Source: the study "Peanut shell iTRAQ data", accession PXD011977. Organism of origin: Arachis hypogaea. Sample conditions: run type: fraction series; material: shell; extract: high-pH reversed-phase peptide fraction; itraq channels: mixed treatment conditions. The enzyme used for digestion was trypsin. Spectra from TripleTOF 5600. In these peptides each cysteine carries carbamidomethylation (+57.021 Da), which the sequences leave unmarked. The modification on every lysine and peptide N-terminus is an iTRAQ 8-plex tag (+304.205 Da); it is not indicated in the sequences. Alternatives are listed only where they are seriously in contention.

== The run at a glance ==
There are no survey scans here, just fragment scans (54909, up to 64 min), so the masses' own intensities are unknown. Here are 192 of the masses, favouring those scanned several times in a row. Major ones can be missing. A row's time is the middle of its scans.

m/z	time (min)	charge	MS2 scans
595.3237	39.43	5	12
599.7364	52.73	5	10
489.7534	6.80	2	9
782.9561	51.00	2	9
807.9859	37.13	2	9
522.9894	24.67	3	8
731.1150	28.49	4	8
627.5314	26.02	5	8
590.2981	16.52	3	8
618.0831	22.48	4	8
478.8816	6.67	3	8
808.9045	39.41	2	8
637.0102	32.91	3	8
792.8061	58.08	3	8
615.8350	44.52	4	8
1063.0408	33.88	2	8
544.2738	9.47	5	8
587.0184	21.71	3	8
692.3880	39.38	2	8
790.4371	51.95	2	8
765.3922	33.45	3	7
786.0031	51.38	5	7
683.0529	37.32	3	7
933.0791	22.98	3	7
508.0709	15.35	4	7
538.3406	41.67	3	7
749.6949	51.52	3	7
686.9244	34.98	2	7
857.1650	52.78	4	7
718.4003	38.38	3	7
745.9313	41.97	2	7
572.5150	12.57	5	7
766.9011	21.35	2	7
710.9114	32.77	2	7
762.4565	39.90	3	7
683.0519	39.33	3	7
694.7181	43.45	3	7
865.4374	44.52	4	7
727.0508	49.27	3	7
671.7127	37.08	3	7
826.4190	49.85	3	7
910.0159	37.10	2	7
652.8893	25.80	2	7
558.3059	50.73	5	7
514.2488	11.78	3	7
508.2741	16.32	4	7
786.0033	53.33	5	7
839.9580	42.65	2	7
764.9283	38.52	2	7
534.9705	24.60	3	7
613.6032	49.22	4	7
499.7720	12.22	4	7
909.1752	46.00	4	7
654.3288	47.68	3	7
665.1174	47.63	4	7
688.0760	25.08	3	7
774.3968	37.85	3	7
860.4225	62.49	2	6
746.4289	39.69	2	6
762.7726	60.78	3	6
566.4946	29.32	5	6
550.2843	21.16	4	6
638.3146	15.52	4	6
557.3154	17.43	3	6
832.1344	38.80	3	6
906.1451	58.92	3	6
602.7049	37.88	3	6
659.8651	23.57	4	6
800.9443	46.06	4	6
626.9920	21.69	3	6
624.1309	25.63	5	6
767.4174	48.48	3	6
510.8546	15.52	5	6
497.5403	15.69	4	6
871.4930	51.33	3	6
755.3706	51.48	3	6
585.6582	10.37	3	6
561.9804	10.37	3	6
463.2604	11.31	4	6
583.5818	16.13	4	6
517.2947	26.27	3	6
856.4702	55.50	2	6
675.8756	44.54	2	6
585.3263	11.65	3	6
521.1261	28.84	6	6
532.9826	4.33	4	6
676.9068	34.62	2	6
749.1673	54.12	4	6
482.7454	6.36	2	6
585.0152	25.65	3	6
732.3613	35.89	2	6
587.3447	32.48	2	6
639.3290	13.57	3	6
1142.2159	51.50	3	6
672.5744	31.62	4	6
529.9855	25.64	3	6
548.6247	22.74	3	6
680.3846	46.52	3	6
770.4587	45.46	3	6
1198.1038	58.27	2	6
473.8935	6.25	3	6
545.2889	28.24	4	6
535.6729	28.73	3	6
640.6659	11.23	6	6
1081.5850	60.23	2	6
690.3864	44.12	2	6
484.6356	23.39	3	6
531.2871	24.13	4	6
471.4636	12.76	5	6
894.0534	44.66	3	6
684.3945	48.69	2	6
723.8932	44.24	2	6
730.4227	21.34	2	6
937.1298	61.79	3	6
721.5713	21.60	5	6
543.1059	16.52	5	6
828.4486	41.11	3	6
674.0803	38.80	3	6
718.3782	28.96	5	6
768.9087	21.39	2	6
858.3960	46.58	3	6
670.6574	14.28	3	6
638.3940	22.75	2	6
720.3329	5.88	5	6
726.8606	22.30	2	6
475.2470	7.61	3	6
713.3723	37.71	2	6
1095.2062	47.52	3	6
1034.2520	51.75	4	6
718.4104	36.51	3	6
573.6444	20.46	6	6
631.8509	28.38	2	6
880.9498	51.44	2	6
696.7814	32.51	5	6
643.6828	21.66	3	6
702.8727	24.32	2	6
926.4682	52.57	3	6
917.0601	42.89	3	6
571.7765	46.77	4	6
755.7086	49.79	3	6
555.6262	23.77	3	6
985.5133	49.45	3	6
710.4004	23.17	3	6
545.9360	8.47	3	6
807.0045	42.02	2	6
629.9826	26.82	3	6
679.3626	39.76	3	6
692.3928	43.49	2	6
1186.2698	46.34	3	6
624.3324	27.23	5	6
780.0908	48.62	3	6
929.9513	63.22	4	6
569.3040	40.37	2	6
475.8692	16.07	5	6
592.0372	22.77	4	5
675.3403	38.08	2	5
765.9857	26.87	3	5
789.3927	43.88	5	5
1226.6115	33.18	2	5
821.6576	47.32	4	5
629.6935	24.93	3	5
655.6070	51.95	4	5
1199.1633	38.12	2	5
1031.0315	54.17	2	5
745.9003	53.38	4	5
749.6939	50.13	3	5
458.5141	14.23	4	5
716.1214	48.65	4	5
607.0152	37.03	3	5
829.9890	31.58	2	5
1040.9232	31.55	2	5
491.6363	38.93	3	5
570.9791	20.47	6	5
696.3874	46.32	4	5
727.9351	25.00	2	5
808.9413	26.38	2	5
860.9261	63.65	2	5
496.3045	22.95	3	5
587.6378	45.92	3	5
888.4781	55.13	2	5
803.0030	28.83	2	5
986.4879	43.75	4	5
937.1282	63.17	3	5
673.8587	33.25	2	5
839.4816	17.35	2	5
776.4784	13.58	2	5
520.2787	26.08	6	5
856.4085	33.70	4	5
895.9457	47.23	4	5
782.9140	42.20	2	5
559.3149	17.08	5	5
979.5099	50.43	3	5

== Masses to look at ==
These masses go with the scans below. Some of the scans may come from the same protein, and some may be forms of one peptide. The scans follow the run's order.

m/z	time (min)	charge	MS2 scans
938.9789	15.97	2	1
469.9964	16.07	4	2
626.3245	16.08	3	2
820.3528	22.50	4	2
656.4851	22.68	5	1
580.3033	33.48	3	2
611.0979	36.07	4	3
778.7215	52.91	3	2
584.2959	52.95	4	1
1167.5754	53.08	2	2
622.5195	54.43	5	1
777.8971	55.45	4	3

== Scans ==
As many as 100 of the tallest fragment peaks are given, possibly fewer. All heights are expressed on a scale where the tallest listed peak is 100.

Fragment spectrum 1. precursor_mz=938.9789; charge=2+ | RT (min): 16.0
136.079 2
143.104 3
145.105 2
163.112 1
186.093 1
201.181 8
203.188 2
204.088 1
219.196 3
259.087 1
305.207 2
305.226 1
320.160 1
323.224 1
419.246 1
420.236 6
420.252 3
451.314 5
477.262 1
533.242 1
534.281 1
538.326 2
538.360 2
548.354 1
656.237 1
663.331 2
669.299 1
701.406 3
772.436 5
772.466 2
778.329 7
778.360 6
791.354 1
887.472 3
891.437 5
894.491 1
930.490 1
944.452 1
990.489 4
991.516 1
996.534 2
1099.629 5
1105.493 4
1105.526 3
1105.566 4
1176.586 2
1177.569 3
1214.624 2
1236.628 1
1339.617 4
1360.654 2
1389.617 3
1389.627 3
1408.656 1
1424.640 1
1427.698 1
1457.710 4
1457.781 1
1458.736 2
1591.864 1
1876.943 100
Peaks accounted for:
y1	451.314
y2	538.360
y3	701.406
y4	772.436
y5	887.472
y7	1099.629
b1	420.236
b2	477.262
b3	534.281
b4	663.331
b5	778.360
b6	891.437
b7	990.489
b8	1105.526
b9	1176.586
b10	1339.617
b11-H2O	1408.656
precursor-NH3^2	930.490
immonium Y	136.079
Sequence: N(+0.98)GGEDLVDAYSK
Estimated probability: 0.98

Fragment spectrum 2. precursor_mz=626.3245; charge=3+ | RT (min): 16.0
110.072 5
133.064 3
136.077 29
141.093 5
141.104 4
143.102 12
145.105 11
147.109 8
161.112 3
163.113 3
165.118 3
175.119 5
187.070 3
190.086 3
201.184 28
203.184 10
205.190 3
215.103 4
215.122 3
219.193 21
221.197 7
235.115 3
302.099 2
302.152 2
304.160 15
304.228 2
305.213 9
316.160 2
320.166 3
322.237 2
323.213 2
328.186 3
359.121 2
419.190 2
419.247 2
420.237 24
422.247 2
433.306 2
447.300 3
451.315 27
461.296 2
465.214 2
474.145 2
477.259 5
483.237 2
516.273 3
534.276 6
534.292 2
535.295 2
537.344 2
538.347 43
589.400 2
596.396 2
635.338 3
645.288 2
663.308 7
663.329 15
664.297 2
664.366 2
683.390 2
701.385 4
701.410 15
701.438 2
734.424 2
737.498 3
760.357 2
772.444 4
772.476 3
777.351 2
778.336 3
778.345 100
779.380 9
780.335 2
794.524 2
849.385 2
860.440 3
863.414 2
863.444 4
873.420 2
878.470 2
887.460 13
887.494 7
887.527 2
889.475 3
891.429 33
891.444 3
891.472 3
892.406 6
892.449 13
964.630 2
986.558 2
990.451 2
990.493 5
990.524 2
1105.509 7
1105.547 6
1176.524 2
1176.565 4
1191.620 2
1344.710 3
The same neutral mass as scan 1, in a different charge state and at about the same time. Shared peaks include that scan's b6, b7, b8, b9, y1, y3, y4 and y5.
Peaks accounted for:
y1	451.315
y2	538.347
y3	701.410
y4	772.444
y5	887.460
b1	420.237
b2	477.259
b3	534.276
b4	663.329
b5	778.345
b6	891.429
b7	990.493
b8	1105.509
b9	1176.565
y1-H2O	433.306
y3-H2O	683.390
b3-H2O	516.273
b6-H2O	873.420
int GE	187.070
int VD	215.103
int GED	302.099
int DLV	328.186
immonium Y	136.077
intact tag	305.213
Sequence: N(+0.98)GGEDLVDAYSK
Estimated probability: 0.99

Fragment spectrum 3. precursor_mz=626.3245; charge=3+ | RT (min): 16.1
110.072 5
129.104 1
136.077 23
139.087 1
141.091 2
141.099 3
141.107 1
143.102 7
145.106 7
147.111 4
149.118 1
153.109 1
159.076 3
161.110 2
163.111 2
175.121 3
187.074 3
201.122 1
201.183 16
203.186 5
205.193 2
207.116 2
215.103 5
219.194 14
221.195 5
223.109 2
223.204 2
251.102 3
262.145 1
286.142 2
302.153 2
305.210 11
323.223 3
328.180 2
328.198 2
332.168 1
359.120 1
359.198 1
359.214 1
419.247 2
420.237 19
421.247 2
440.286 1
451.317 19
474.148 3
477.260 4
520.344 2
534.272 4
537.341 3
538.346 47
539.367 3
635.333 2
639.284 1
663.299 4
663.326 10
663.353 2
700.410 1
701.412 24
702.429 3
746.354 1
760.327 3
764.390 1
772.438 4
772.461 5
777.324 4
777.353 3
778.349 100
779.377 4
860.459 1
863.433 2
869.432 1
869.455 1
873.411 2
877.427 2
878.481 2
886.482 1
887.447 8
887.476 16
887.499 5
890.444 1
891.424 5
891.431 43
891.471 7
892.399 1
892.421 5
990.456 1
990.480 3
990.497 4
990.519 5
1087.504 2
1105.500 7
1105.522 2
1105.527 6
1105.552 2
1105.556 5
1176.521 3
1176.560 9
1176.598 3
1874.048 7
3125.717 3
Same precursor as scan 2 and at about the same time. Shared peaks include that scan's b7, b8, b9, y1, y2, y3, y4 and y5.
Peaks accounted for:
y1	451.317
y2	538.346
y3	701.412
y4	772.461
y5	887.476
b1	420.237
b2	477.260
b3	534.272
b4	663.326
b5	778.349
b6	891.431
b7	990.497
b8	1105.527
b9	1176.560
y2-H2O	520.344
y5-H2O	869.455
y9-H2O^2	663.353
b5-H2O	760.327
b6-H2O	873.411
b8-H2O	1087.504
a6	863.433
int VD	215.103
int YS-CO	223.109
int YS	251.102
int GGED	359.120
immonium Y	136.077
intact tag	305.210
Sequence: N(+0.98)GGEDLVDAYSK
Estimated probability: 0.99

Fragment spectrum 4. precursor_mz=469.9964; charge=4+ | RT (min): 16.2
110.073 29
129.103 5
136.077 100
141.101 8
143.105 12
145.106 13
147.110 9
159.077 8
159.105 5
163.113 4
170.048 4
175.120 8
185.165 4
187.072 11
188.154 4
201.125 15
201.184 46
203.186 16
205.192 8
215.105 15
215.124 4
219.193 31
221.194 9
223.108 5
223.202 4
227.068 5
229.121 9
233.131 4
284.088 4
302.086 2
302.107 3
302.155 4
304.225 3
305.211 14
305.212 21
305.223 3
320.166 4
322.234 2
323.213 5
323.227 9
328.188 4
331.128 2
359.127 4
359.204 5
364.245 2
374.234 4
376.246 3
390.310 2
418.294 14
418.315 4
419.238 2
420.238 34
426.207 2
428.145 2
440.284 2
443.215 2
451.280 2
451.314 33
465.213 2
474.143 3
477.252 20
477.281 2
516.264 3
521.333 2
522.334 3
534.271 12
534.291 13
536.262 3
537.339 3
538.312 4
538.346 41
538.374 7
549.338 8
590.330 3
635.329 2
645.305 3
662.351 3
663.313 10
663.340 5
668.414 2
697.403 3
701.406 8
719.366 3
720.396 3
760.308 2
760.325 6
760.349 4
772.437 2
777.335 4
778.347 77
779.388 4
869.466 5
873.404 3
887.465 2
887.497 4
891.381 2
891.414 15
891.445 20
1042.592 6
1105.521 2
The same neutral mass as scan 2, at another charge and at about the same time. The peaks in common include scan 2's b5, b6, b8, y1, y2, y3, y4 and y5.
Peaks accounted for:
y1	451.314
y2	538.346
y3	701.406
y4	772.437
y5	887.465
b1	420.238
b2	477.252
b3	534.291
b4	663.313
b5	778.347
b6	891.445
b8	1105.521
y2-NH3	521.333
y5-H2O	869.466
y9-H2O^2	663.340
b3-H2O	516.264
b4-H2O	645.305
b5-H2O	760.349
b6-H2O	873.404
immonium Y	136.077
intact tag	305.211
Sequence: N(+0.98)GGEDLVDAYSK
Estimated probability: 0.99

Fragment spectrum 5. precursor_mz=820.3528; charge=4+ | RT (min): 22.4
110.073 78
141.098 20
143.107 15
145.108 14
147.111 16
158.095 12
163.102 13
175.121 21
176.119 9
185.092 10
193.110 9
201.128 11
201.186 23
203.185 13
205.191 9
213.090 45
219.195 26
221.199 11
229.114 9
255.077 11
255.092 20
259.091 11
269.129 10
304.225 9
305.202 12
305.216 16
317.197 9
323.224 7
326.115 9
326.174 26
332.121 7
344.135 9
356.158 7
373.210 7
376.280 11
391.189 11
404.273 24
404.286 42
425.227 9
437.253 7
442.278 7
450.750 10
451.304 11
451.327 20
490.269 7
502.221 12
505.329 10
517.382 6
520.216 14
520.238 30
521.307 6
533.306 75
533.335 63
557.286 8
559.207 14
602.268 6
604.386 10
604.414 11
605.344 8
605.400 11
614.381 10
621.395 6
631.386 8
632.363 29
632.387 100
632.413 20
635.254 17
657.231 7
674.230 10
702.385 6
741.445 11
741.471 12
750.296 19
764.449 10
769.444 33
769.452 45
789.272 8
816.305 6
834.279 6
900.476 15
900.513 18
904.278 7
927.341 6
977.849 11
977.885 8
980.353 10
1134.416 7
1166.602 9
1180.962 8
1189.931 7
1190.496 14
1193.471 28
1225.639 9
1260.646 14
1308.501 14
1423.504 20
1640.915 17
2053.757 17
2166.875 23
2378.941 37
Peaks accounted for:
y1	175.121
y3	391.189
y4	520.238
y5	635.254
y6	750.296
y8	980.353
y10	1193.471
y11	1308.501
y12	1423.504
y16^2	927.341
y17^2	977.849
y18	2053.757
y19	2166.875
y21	2378.941
b1	404.286
b3	632.387
b4	769.452
b5	900.476
b5^2	450.750
b8	1225.639
y1-NH3	158.095
y4-H2O	502.221
y21-H2O^2	1180.962
b3-H2O	614.381
b6-H2O^2	490.269
a1	376.280
a2	505.329
a3	604.386
int PDL	326.174
immonium H	110.073
intact tag	305.216
Sequence: VEVHMPDLVTGEEN(+0.98)DDGRDDDDESER
Estimated probability: 0.90

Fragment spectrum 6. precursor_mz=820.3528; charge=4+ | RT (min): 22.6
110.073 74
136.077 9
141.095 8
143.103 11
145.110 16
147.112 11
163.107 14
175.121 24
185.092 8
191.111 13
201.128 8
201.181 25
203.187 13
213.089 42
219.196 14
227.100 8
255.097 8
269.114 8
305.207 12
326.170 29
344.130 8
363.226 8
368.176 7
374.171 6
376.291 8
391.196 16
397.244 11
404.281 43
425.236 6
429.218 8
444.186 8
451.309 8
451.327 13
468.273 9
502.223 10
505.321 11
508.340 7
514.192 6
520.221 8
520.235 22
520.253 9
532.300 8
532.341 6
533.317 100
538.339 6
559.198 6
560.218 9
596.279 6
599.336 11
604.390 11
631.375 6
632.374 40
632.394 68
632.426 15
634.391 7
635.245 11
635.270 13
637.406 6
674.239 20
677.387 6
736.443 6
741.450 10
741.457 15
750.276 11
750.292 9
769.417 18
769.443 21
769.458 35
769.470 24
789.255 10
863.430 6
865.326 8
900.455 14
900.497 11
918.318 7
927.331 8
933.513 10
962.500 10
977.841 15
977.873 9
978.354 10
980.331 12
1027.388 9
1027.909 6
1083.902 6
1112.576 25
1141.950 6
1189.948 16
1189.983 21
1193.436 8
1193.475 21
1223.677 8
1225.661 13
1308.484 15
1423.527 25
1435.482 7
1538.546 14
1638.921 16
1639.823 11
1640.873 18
Same precursor as scan 5 and at about the same time. Shared peaks include that scan's y4, y6, y8, y10, y11, y12, y16^2 and y17^2.
Peaks accounted for:
y1	175.121
y3	391.196
y4	520.235
y5	635.270
y6	750.292
y7	865.326
y8	980.331
y10	1193.475
y11	1308.484
y12	1423.527
y13	1538.546
y16^2	927.331
y17^2	977.841
y18^2	1027.388
y21^2	1189.983
b1	404.281
b2	533.317
b3	632.394
b4	769.458
b5	900.497
b7	1112.576
b8	1225.661
y3-NH3	374.171
y4-H2O	502.223
y9-NH3^2	560.218
y16-H2O^2	918.318
a1	376.291
a2	505.321
a3	604.390
a4	741.457
int PD-CO	185.092
int PD	213.089
int PDL	326.170
int MPD	344.130
int VHM	368.176
int DDGR	444.186
immonium H	110.073
Sequence: VEVHMPDLVTGEEN(+0.98)DDGRDDDDESER
Estimated probability: 0.95

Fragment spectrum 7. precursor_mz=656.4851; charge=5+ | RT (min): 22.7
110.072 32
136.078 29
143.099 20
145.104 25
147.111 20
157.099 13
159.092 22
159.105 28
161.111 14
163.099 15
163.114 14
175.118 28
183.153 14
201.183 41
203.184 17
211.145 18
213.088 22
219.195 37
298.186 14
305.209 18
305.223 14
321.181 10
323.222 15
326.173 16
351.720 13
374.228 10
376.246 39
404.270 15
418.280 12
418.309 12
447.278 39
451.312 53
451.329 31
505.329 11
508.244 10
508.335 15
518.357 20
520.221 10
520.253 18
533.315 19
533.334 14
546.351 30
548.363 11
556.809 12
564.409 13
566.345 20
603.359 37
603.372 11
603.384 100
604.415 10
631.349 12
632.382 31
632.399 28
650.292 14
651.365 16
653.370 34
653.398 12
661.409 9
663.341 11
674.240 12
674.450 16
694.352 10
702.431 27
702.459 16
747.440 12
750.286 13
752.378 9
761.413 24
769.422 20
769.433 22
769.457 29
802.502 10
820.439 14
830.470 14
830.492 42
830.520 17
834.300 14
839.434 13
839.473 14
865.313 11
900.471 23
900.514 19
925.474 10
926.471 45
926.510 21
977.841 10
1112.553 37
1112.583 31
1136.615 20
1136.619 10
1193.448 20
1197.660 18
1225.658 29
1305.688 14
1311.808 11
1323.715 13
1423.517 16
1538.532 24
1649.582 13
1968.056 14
Same neutral mass as scan 5, at another charge and at about the same time. The peaks in common include that scan's b3, b4, b8, y1, y6, y10, y12 and y17^2.
Peaks accounted for:
y1	175.118
y6	750.286
y7	865.313
y10	1193.448
y12	1423.517
y13	1538.532
y14^2	834.300
y17^2	977.841
b2	533.315
b3	632.399
b4	769.457
b7	1112.583
b8	1225.658
y14-H2O	1649.582
a2	505.329
a8	1197.660
immonium H	110.072
intact tag	305.209
Sequence: VEVHMPDLVTGEEN(+0.98)DDGRDDDDESER
Estimated probability: 0.80
Next best: VEVHMPDLVTGEENDDGRDDDDESER at M+1 [0.15]

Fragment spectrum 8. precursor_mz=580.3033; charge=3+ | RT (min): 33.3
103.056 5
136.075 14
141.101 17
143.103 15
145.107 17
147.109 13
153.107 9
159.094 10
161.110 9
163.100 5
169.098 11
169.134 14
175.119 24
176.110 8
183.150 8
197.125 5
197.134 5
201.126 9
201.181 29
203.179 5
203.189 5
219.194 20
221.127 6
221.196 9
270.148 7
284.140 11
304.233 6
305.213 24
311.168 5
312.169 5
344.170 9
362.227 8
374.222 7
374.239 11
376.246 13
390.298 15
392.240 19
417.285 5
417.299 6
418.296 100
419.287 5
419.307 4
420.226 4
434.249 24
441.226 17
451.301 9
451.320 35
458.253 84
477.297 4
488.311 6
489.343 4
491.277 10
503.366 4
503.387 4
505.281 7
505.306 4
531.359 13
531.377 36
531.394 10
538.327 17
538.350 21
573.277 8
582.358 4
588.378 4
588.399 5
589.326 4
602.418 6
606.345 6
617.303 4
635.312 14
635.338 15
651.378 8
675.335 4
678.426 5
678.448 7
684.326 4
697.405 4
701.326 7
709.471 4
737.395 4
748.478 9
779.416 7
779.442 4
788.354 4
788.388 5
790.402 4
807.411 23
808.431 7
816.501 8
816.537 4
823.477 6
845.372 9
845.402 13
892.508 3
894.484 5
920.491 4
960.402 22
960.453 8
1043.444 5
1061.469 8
Peaks accounted for:
y1	175.119
y3	458.253
y4	573.277
y5	701.326
y6	788.354
y7	845.402
y8	960.402
y9	1061.469
b1	418.296
b2	531.377
b3	678.448
y2-NH3	344.170
y3-NH3	441.226
y9-H2O	1043.444
a1	390.298
a2	503.387
immonium W	159.094
intact tag	305.213
Sequence: IIFTN(+0.98)GSQDPWR
Estimated probability: 0.90

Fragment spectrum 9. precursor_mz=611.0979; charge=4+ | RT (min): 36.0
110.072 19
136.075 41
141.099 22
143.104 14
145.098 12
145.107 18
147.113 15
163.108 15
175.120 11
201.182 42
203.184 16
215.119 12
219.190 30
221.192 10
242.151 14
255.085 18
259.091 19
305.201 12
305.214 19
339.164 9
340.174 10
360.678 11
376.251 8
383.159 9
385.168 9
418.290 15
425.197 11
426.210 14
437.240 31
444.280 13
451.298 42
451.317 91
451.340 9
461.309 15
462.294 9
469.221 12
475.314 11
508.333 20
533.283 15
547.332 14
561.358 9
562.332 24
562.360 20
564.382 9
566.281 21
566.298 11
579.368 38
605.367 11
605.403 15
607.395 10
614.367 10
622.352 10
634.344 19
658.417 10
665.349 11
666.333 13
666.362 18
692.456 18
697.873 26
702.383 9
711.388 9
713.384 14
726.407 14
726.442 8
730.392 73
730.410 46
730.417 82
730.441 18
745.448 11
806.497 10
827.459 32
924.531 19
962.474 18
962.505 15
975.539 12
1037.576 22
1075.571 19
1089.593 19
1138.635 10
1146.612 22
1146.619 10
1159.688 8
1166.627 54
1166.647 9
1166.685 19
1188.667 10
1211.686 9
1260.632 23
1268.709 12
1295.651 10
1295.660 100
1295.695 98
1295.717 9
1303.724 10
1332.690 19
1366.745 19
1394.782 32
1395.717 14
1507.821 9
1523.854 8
Peaks accounted for:
y1	451.317
y2	579.368
y3	692.456
y4	806.497
b1	461.309
b4	730.417
b5	827.459
b6	924.531
b8	1166.647
b9	1295.695
b10	1394.782
b10^2	697.873
b11	1507.821
y2-NH3	562.360
b4-NH3	713.384
int PPLE	437.240
int PPLEE	566.281
int PPLEEV	665.349
Sequence: RPGDPPLEEVLQNLQK
Estimated probability: 0.99

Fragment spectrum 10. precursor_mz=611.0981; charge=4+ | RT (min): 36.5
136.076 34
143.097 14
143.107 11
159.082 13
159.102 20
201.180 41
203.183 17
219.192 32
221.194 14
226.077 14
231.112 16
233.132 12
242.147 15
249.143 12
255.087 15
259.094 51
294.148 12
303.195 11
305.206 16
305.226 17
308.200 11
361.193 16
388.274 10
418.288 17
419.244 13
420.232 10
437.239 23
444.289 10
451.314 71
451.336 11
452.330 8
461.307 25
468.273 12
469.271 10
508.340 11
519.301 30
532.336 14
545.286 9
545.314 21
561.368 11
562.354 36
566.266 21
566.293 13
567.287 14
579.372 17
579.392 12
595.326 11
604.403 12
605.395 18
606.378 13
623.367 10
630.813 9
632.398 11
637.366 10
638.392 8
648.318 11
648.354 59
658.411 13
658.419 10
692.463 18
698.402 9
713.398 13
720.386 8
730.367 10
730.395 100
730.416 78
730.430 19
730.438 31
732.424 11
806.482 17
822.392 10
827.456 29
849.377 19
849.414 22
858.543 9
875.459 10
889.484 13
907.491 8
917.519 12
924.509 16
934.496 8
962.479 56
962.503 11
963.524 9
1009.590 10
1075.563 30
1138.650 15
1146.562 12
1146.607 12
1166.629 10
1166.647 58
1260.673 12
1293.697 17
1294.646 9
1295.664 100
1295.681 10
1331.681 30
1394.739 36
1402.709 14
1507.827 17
Same precursor as scan 9. Recurring here: that scan's b5, b8, b9, b11, y1, y2, y3 and y4.
Peaks accounted for:
y1	451.314
y2	579.372
y3	692.463
y4	806.482
y8^2	638.392
b1	461.307
b3^2	308.200
b4	730.416
b5	827.456
b6	924.509
b7^2	519.301
b8	1166.647
b9	1295.681
b9^2	648.354
b10	1394.739
b11	1507.827
b13^2	875.459
y2-NH3	562.354
y5-NH3	917.519
b4-NH3	713.398
b6-NH3	907.491
a8	1138.650
int PPLE	437.239
int LQNL	469.271
Sequence: RPGDPPLEEVLQNLQK
Estimated probability: 0.99

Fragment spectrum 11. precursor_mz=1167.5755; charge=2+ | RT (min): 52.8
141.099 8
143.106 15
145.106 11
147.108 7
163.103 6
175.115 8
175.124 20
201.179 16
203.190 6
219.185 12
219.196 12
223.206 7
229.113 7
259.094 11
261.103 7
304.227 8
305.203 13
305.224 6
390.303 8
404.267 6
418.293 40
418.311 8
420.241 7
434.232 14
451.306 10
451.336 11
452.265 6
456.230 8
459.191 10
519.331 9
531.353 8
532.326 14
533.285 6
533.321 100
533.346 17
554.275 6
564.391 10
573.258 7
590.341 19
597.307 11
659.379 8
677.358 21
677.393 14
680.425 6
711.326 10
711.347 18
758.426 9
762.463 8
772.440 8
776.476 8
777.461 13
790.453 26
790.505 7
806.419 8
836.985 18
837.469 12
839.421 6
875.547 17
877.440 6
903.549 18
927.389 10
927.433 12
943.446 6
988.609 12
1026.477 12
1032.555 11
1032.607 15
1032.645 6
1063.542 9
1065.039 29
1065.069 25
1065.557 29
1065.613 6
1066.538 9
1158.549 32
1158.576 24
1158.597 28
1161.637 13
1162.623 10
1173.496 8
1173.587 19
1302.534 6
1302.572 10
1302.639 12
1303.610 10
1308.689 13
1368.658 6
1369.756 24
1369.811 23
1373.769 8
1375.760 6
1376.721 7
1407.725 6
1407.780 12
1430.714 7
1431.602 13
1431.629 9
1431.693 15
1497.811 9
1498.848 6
Peaks accounted for:
y1	175.115
y4	434.232
y5	597.307
y6	711.347
y8	927.433
y9	1026.477
y11	1302.572
y12	1431.629
b1	418.293
b2	533.321
b3	590.341
b5	790.453
b6	903.549
b7	1032.607
b8	1161.637
b9	1308.689
b10	1407.780
b4-H2O	659.379
b5-H2O	772.440
a1	390.303
a5	762.463
a6	875.547
precursor-H2O^2	1158.597
Sequence: LDGSILEEFVSENYTASR
Estimated probability: 0.99

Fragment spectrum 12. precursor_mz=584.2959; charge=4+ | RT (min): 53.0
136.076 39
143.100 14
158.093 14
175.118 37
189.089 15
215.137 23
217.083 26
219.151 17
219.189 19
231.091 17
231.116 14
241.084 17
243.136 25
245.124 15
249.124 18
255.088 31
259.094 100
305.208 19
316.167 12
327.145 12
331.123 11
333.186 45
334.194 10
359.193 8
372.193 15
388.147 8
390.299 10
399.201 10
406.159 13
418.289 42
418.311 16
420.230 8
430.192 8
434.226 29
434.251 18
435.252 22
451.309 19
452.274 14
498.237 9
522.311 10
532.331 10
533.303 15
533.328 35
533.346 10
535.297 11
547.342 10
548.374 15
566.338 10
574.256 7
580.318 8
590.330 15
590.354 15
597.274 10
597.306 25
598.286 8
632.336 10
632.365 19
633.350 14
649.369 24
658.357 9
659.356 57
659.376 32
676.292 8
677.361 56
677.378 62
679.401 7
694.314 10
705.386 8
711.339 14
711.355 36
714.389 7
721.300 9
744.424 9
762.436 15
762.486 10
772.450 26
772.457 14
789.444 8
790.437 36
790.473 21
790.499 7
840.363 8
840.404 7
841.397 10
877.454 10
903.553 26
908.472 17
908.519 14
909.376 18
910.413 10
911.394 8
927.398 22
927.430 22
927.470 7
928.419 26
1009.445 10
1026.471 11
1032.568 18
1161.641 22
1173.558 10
The same neutral mass as scan 11, at another charge and at about the same time. Recurring here: that scan's b3, b6, b8, y1, y5, y6, y8 and y9.
Peaks accounted for:
y1	175.118
y3	333.186
y5	597.306
y6	711.339
y8	927.430
y9	1026.471
y10	1173.558
b1	418.289
b2	533.328
b3	590.354
b4	677.378
b5	790.473
b6	903.553
b7	1032.568
b8	1161.641
y1-NH3	158.093
y2-NH3	245.124
y3-NH3	316.167
y6-NH3	694.314
y9-NH3	1009.445
b4-H2O	659.376
b5-H2O	772.450
a1	390.299
int SEN	331.123
int VSEN	430.192
immonium Y	136.076
Sequence: LDGSILEEFVSENYTASR
Estimated probability: 0.99

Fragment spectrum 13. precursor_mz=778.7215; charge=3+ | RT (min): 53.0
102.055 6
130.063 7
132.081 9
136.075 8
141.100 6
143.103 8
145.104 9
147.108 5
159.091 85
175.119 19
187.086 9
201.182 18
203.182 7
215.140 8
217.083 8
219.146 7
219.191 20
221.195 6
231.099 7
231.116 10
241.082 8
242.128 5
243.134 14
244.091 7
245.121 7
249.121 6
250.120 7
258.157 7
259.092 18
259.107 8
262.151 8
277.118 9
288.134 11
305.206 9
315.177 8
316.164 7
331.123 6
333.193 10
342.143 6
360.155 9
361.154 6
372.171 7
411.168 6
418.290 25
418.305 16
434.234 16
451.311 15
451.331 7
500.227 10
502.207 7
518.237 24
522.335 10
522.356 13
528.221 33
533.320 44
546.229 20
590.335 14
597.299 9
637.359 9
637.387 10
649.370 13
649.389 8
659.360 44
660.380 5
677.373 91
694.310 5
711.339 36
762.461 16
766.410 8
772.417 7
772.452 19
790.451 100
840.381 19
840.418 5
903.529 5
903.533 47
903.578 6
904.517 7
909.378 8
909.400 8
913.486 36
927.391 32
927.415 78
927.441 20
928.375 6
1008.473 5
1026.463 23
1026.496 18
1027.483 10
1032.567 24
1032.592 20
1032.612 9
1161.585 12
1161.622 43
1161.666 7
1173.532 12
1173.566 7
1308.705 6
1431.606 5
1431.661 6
Same neutral mass as scan 11, in a different charge state and at about the same time. The peaks in common include that scan's b9, y1, y4, y5, y6, y8, y9 and y12.
Peaks accounted for:
y1	175.119
y2	262.151
y3	333.193
y4	434.234
y5	597.299
y6	711.339
y7	840.381
y8	927.415
y9	1026.496
y10	1173.566
y12	1431.661
b1	418.290
b2	533.320
b3	590.335
b4	677.373
b5	790.451
b6	903.533
b7	1032.592
b8	1161.622
b9	1308.705
y2-NH3	245.121
y3-H2O	315.177
y3-NH3	316.164
y6-NH3	694.310
y8-H2O	909.400
y9-H2O	1008.473
b4-H2O	659.360
b5-H2O	772.452
a5	762.461
int LE-CO	215.140
int SE	217.083
int EE-CO	231.099
int EE-H2O	241.082
int LE	243.134
int EN	244.091
int EF-CO	249.121
int EE	259.092
int EF-H2O	259.107
int EF	277.118
int SEN	331.123
immonium E	102.055
immonium Y	136.075
Sequence: LDGSILEEFVSENYTASR
Estimated probability: 0.99

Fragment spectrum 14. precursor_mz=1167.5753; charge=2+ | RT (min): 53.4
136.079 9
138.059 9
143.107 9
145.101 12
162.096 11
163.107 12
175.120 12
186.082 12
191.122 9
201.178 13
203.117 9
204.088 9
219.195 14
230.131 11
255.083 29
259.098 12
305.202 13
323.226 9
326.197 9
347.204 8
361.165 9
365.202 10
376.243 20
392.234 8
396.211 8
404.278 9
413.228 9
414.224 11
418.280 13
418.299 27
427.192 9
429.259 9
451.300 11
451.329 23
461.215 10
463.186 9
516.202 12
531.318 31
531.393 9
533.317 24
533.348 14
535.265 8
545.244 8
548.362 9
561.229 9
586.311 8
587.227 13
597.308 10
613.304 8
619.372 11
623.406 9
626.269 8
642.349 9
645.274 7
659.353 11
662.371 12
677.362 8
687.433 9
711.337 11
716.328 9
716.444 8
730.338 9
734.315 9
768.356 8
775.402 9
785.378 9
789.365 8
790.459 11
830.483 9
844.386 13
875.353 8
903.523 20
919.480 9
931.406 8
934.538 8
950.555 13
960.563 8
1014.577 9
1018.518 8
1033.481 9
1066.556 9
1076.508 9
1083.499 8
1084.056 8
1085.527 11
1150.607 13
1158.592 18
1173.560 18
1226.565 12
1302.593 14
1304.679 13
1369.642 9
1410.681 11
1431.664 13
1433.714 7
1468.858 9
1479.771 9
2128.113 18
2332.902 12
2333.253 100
The same precursor as scan 11. Shared peaks include scan 11's b1, b2, b5, y1, y5, y6 and y11.
Peaks accounted for:
y1	175.120
y5	597.308
y6	711.337
y10	1173.560
y11	1302.593
y12	1431.664
y12^2	716.328
b1	418.299
b2	533.317
b5	790.459
b7-H2O	1014.577
precursor-H2O^2	1158.592
immonium Y	136.079
Sequence: LDGSILEEFVSENYTASR
Estimated probability: 0.99

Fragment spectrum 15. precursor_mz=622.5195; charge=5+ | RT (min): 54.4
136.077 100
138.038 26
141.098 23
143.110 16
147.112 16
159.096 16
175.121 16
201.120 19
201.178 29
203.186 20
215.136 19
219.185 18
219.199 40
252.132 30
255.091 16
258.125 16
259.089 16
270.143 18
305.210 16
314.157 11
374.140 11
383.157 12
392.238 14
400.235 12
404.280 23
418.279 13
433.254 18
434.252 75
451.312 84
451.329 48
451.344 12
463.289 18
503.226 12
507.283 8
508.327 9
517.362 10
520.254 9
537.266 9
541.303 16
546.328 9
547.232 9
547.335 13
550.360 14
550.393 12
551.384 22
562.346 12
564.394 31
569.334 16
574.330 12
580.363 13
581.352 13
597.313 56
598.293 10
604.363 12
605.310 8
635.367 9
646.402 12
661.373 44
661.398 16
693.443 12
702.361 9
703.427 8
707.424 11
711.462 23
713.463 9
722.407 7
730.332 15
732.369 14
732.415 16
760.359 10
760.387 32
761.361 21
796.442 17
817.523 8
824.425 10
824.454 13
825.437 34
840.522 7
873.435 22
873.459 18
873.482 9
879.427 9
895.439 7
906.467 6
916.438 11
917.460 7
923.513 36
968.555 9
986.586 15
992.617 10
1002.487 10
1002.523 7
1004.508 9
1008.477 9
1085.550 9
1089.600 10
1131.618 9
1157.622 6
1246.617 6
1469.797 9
Peaks accounted for:
y1	451.312
y2	564.394
y3	711.462
y4	840.522
y5	968.555
b1	434.252
b2	597.313
b3	760.387
b4	873.459
b5	1002.523
y9-H2O	1469.797
b6-H2O	1085.550
a2	569.334
a3	732.369
immonium Y	136.077
intact tag	305.210
Sequence: EYYIETFGTNVQIYDQEFLK
Estimated probability: 0.99

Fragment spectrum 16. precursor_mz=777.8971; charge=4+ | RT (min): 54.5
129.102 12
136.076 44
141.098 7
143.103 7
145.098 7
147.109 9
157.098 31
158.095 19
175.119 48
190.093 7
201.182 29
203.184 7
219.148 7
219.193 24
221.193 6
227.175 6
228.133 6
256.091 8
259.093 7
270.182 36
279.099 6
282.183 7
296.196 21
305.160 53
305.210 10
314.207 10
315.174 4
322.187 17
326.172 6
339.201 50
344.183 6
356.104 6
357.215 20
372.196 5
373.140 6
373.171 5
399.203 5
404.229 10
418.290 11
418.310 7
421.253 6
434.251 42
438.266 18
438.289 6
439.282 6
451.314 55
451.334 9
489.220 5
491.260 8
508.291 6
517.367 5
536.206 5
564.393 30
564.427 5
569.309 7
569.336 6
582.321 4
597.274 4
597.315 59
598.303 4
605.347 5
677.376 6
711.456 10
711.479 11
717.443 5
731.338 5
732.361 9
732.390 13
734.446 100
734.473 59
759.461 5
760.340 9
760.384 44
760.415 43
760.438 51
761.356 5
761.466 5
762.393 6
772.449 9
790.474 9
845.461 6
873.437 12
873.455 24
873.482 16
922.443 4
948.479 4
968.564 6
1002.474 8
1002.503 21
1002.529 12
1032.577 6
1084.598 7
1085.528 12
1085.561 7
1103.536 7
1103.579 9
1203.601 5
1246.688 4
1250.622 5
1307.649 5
Same neutral mass as scan 15, at another charge and at about the same time. Shared peaks include scan 15's b2, b3, b4, b5, y1, y2, y3 and y5.
Peaks accounted for:
y1	451.314
y2	564.393
y3	711.479
y5	968.564
b1	434.251
b2	597.315
b3	760.384
b4	873.455
b5	1002.503
b6	1103.536
b7	1250.622
b8	1307.649
b6-H2O	1085.561
a2	569.309
a3	732.390
a4	845.461
immonium Y	136.076
intact tag	305.210
Sequence: EYYIETFGTNVQIYDQEFLK
Estimated probability: 0.99

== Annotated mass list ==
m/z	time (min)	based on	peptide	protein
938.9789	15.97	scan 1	N(+0.98)GGEDLVDAYSK	Putative serine protease (A0A6B9VEQ8)
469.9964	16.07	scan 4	N(+0.98)GGEDLVDAYSK	Putative serine protease (A0A6B9VEQ8)
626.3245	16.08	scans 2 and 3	N(+0.98)GGEDLVDAYSK	Putative serine protease (A0A6B9VEQ8)
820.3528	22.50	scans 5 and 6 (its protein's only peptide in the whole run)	VEVHMPDLVTGEEN(+0.98)DDGRDDDDESER	Mitochondrial glycoprotein (A0A444YD64) (rests on one peptide)
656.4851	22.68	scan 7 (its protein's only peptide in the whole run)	VEVHMPDLVTGEEN(+0.98)DDGRDDDDESER (uncertain)	Mitochondrial glycoprotein (A0A444YD64) (rests on one peptide)
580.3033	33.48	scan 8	IIFTN(+0.98)GSQDPWR	Putative serine protease (A0A6B9VEQ8)
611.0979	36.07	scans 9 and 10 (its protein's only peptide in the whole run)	RPGDPPLEEVLQNLQK	Mesoderm development candidate 2 (A0A444ZLT5) (rests on one peptide)
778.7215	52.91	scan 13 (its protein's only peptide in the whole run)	LDGSILEEFVSENYTASR	Complex III subunit II (A0A444Y8T0) (rests on one peptide)
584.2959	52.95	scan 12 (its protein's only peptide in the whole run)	LDGSILEEFVSENYTASR	Complex III subunit II (A0A444Y8T0) (rests on one peptide)
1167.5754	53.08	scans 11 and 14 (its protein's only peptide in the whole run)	LDGSILEEFVSENYTASR	Complex III subunit II (A0A444Y8T0) (rests on one peptide)
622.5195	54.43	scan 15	EYYIETFGTNVQIYDQEFLK	Putative serine protease (A0A6B9VEQ8)
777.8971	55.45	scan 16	EYYIETFGTNVQIYDQEFLK	Putative serine protease (A0A6B9VEQ8)

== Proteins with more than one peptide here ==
- Scans 1, 2, 3, 4, 8, 15 and 16: 3 peptides of Putative serine protease (DS421_19g670170, A0A6B9VEQ8). These scans cover residues 293-304, 308-327 and 403-414 of its 492 residues.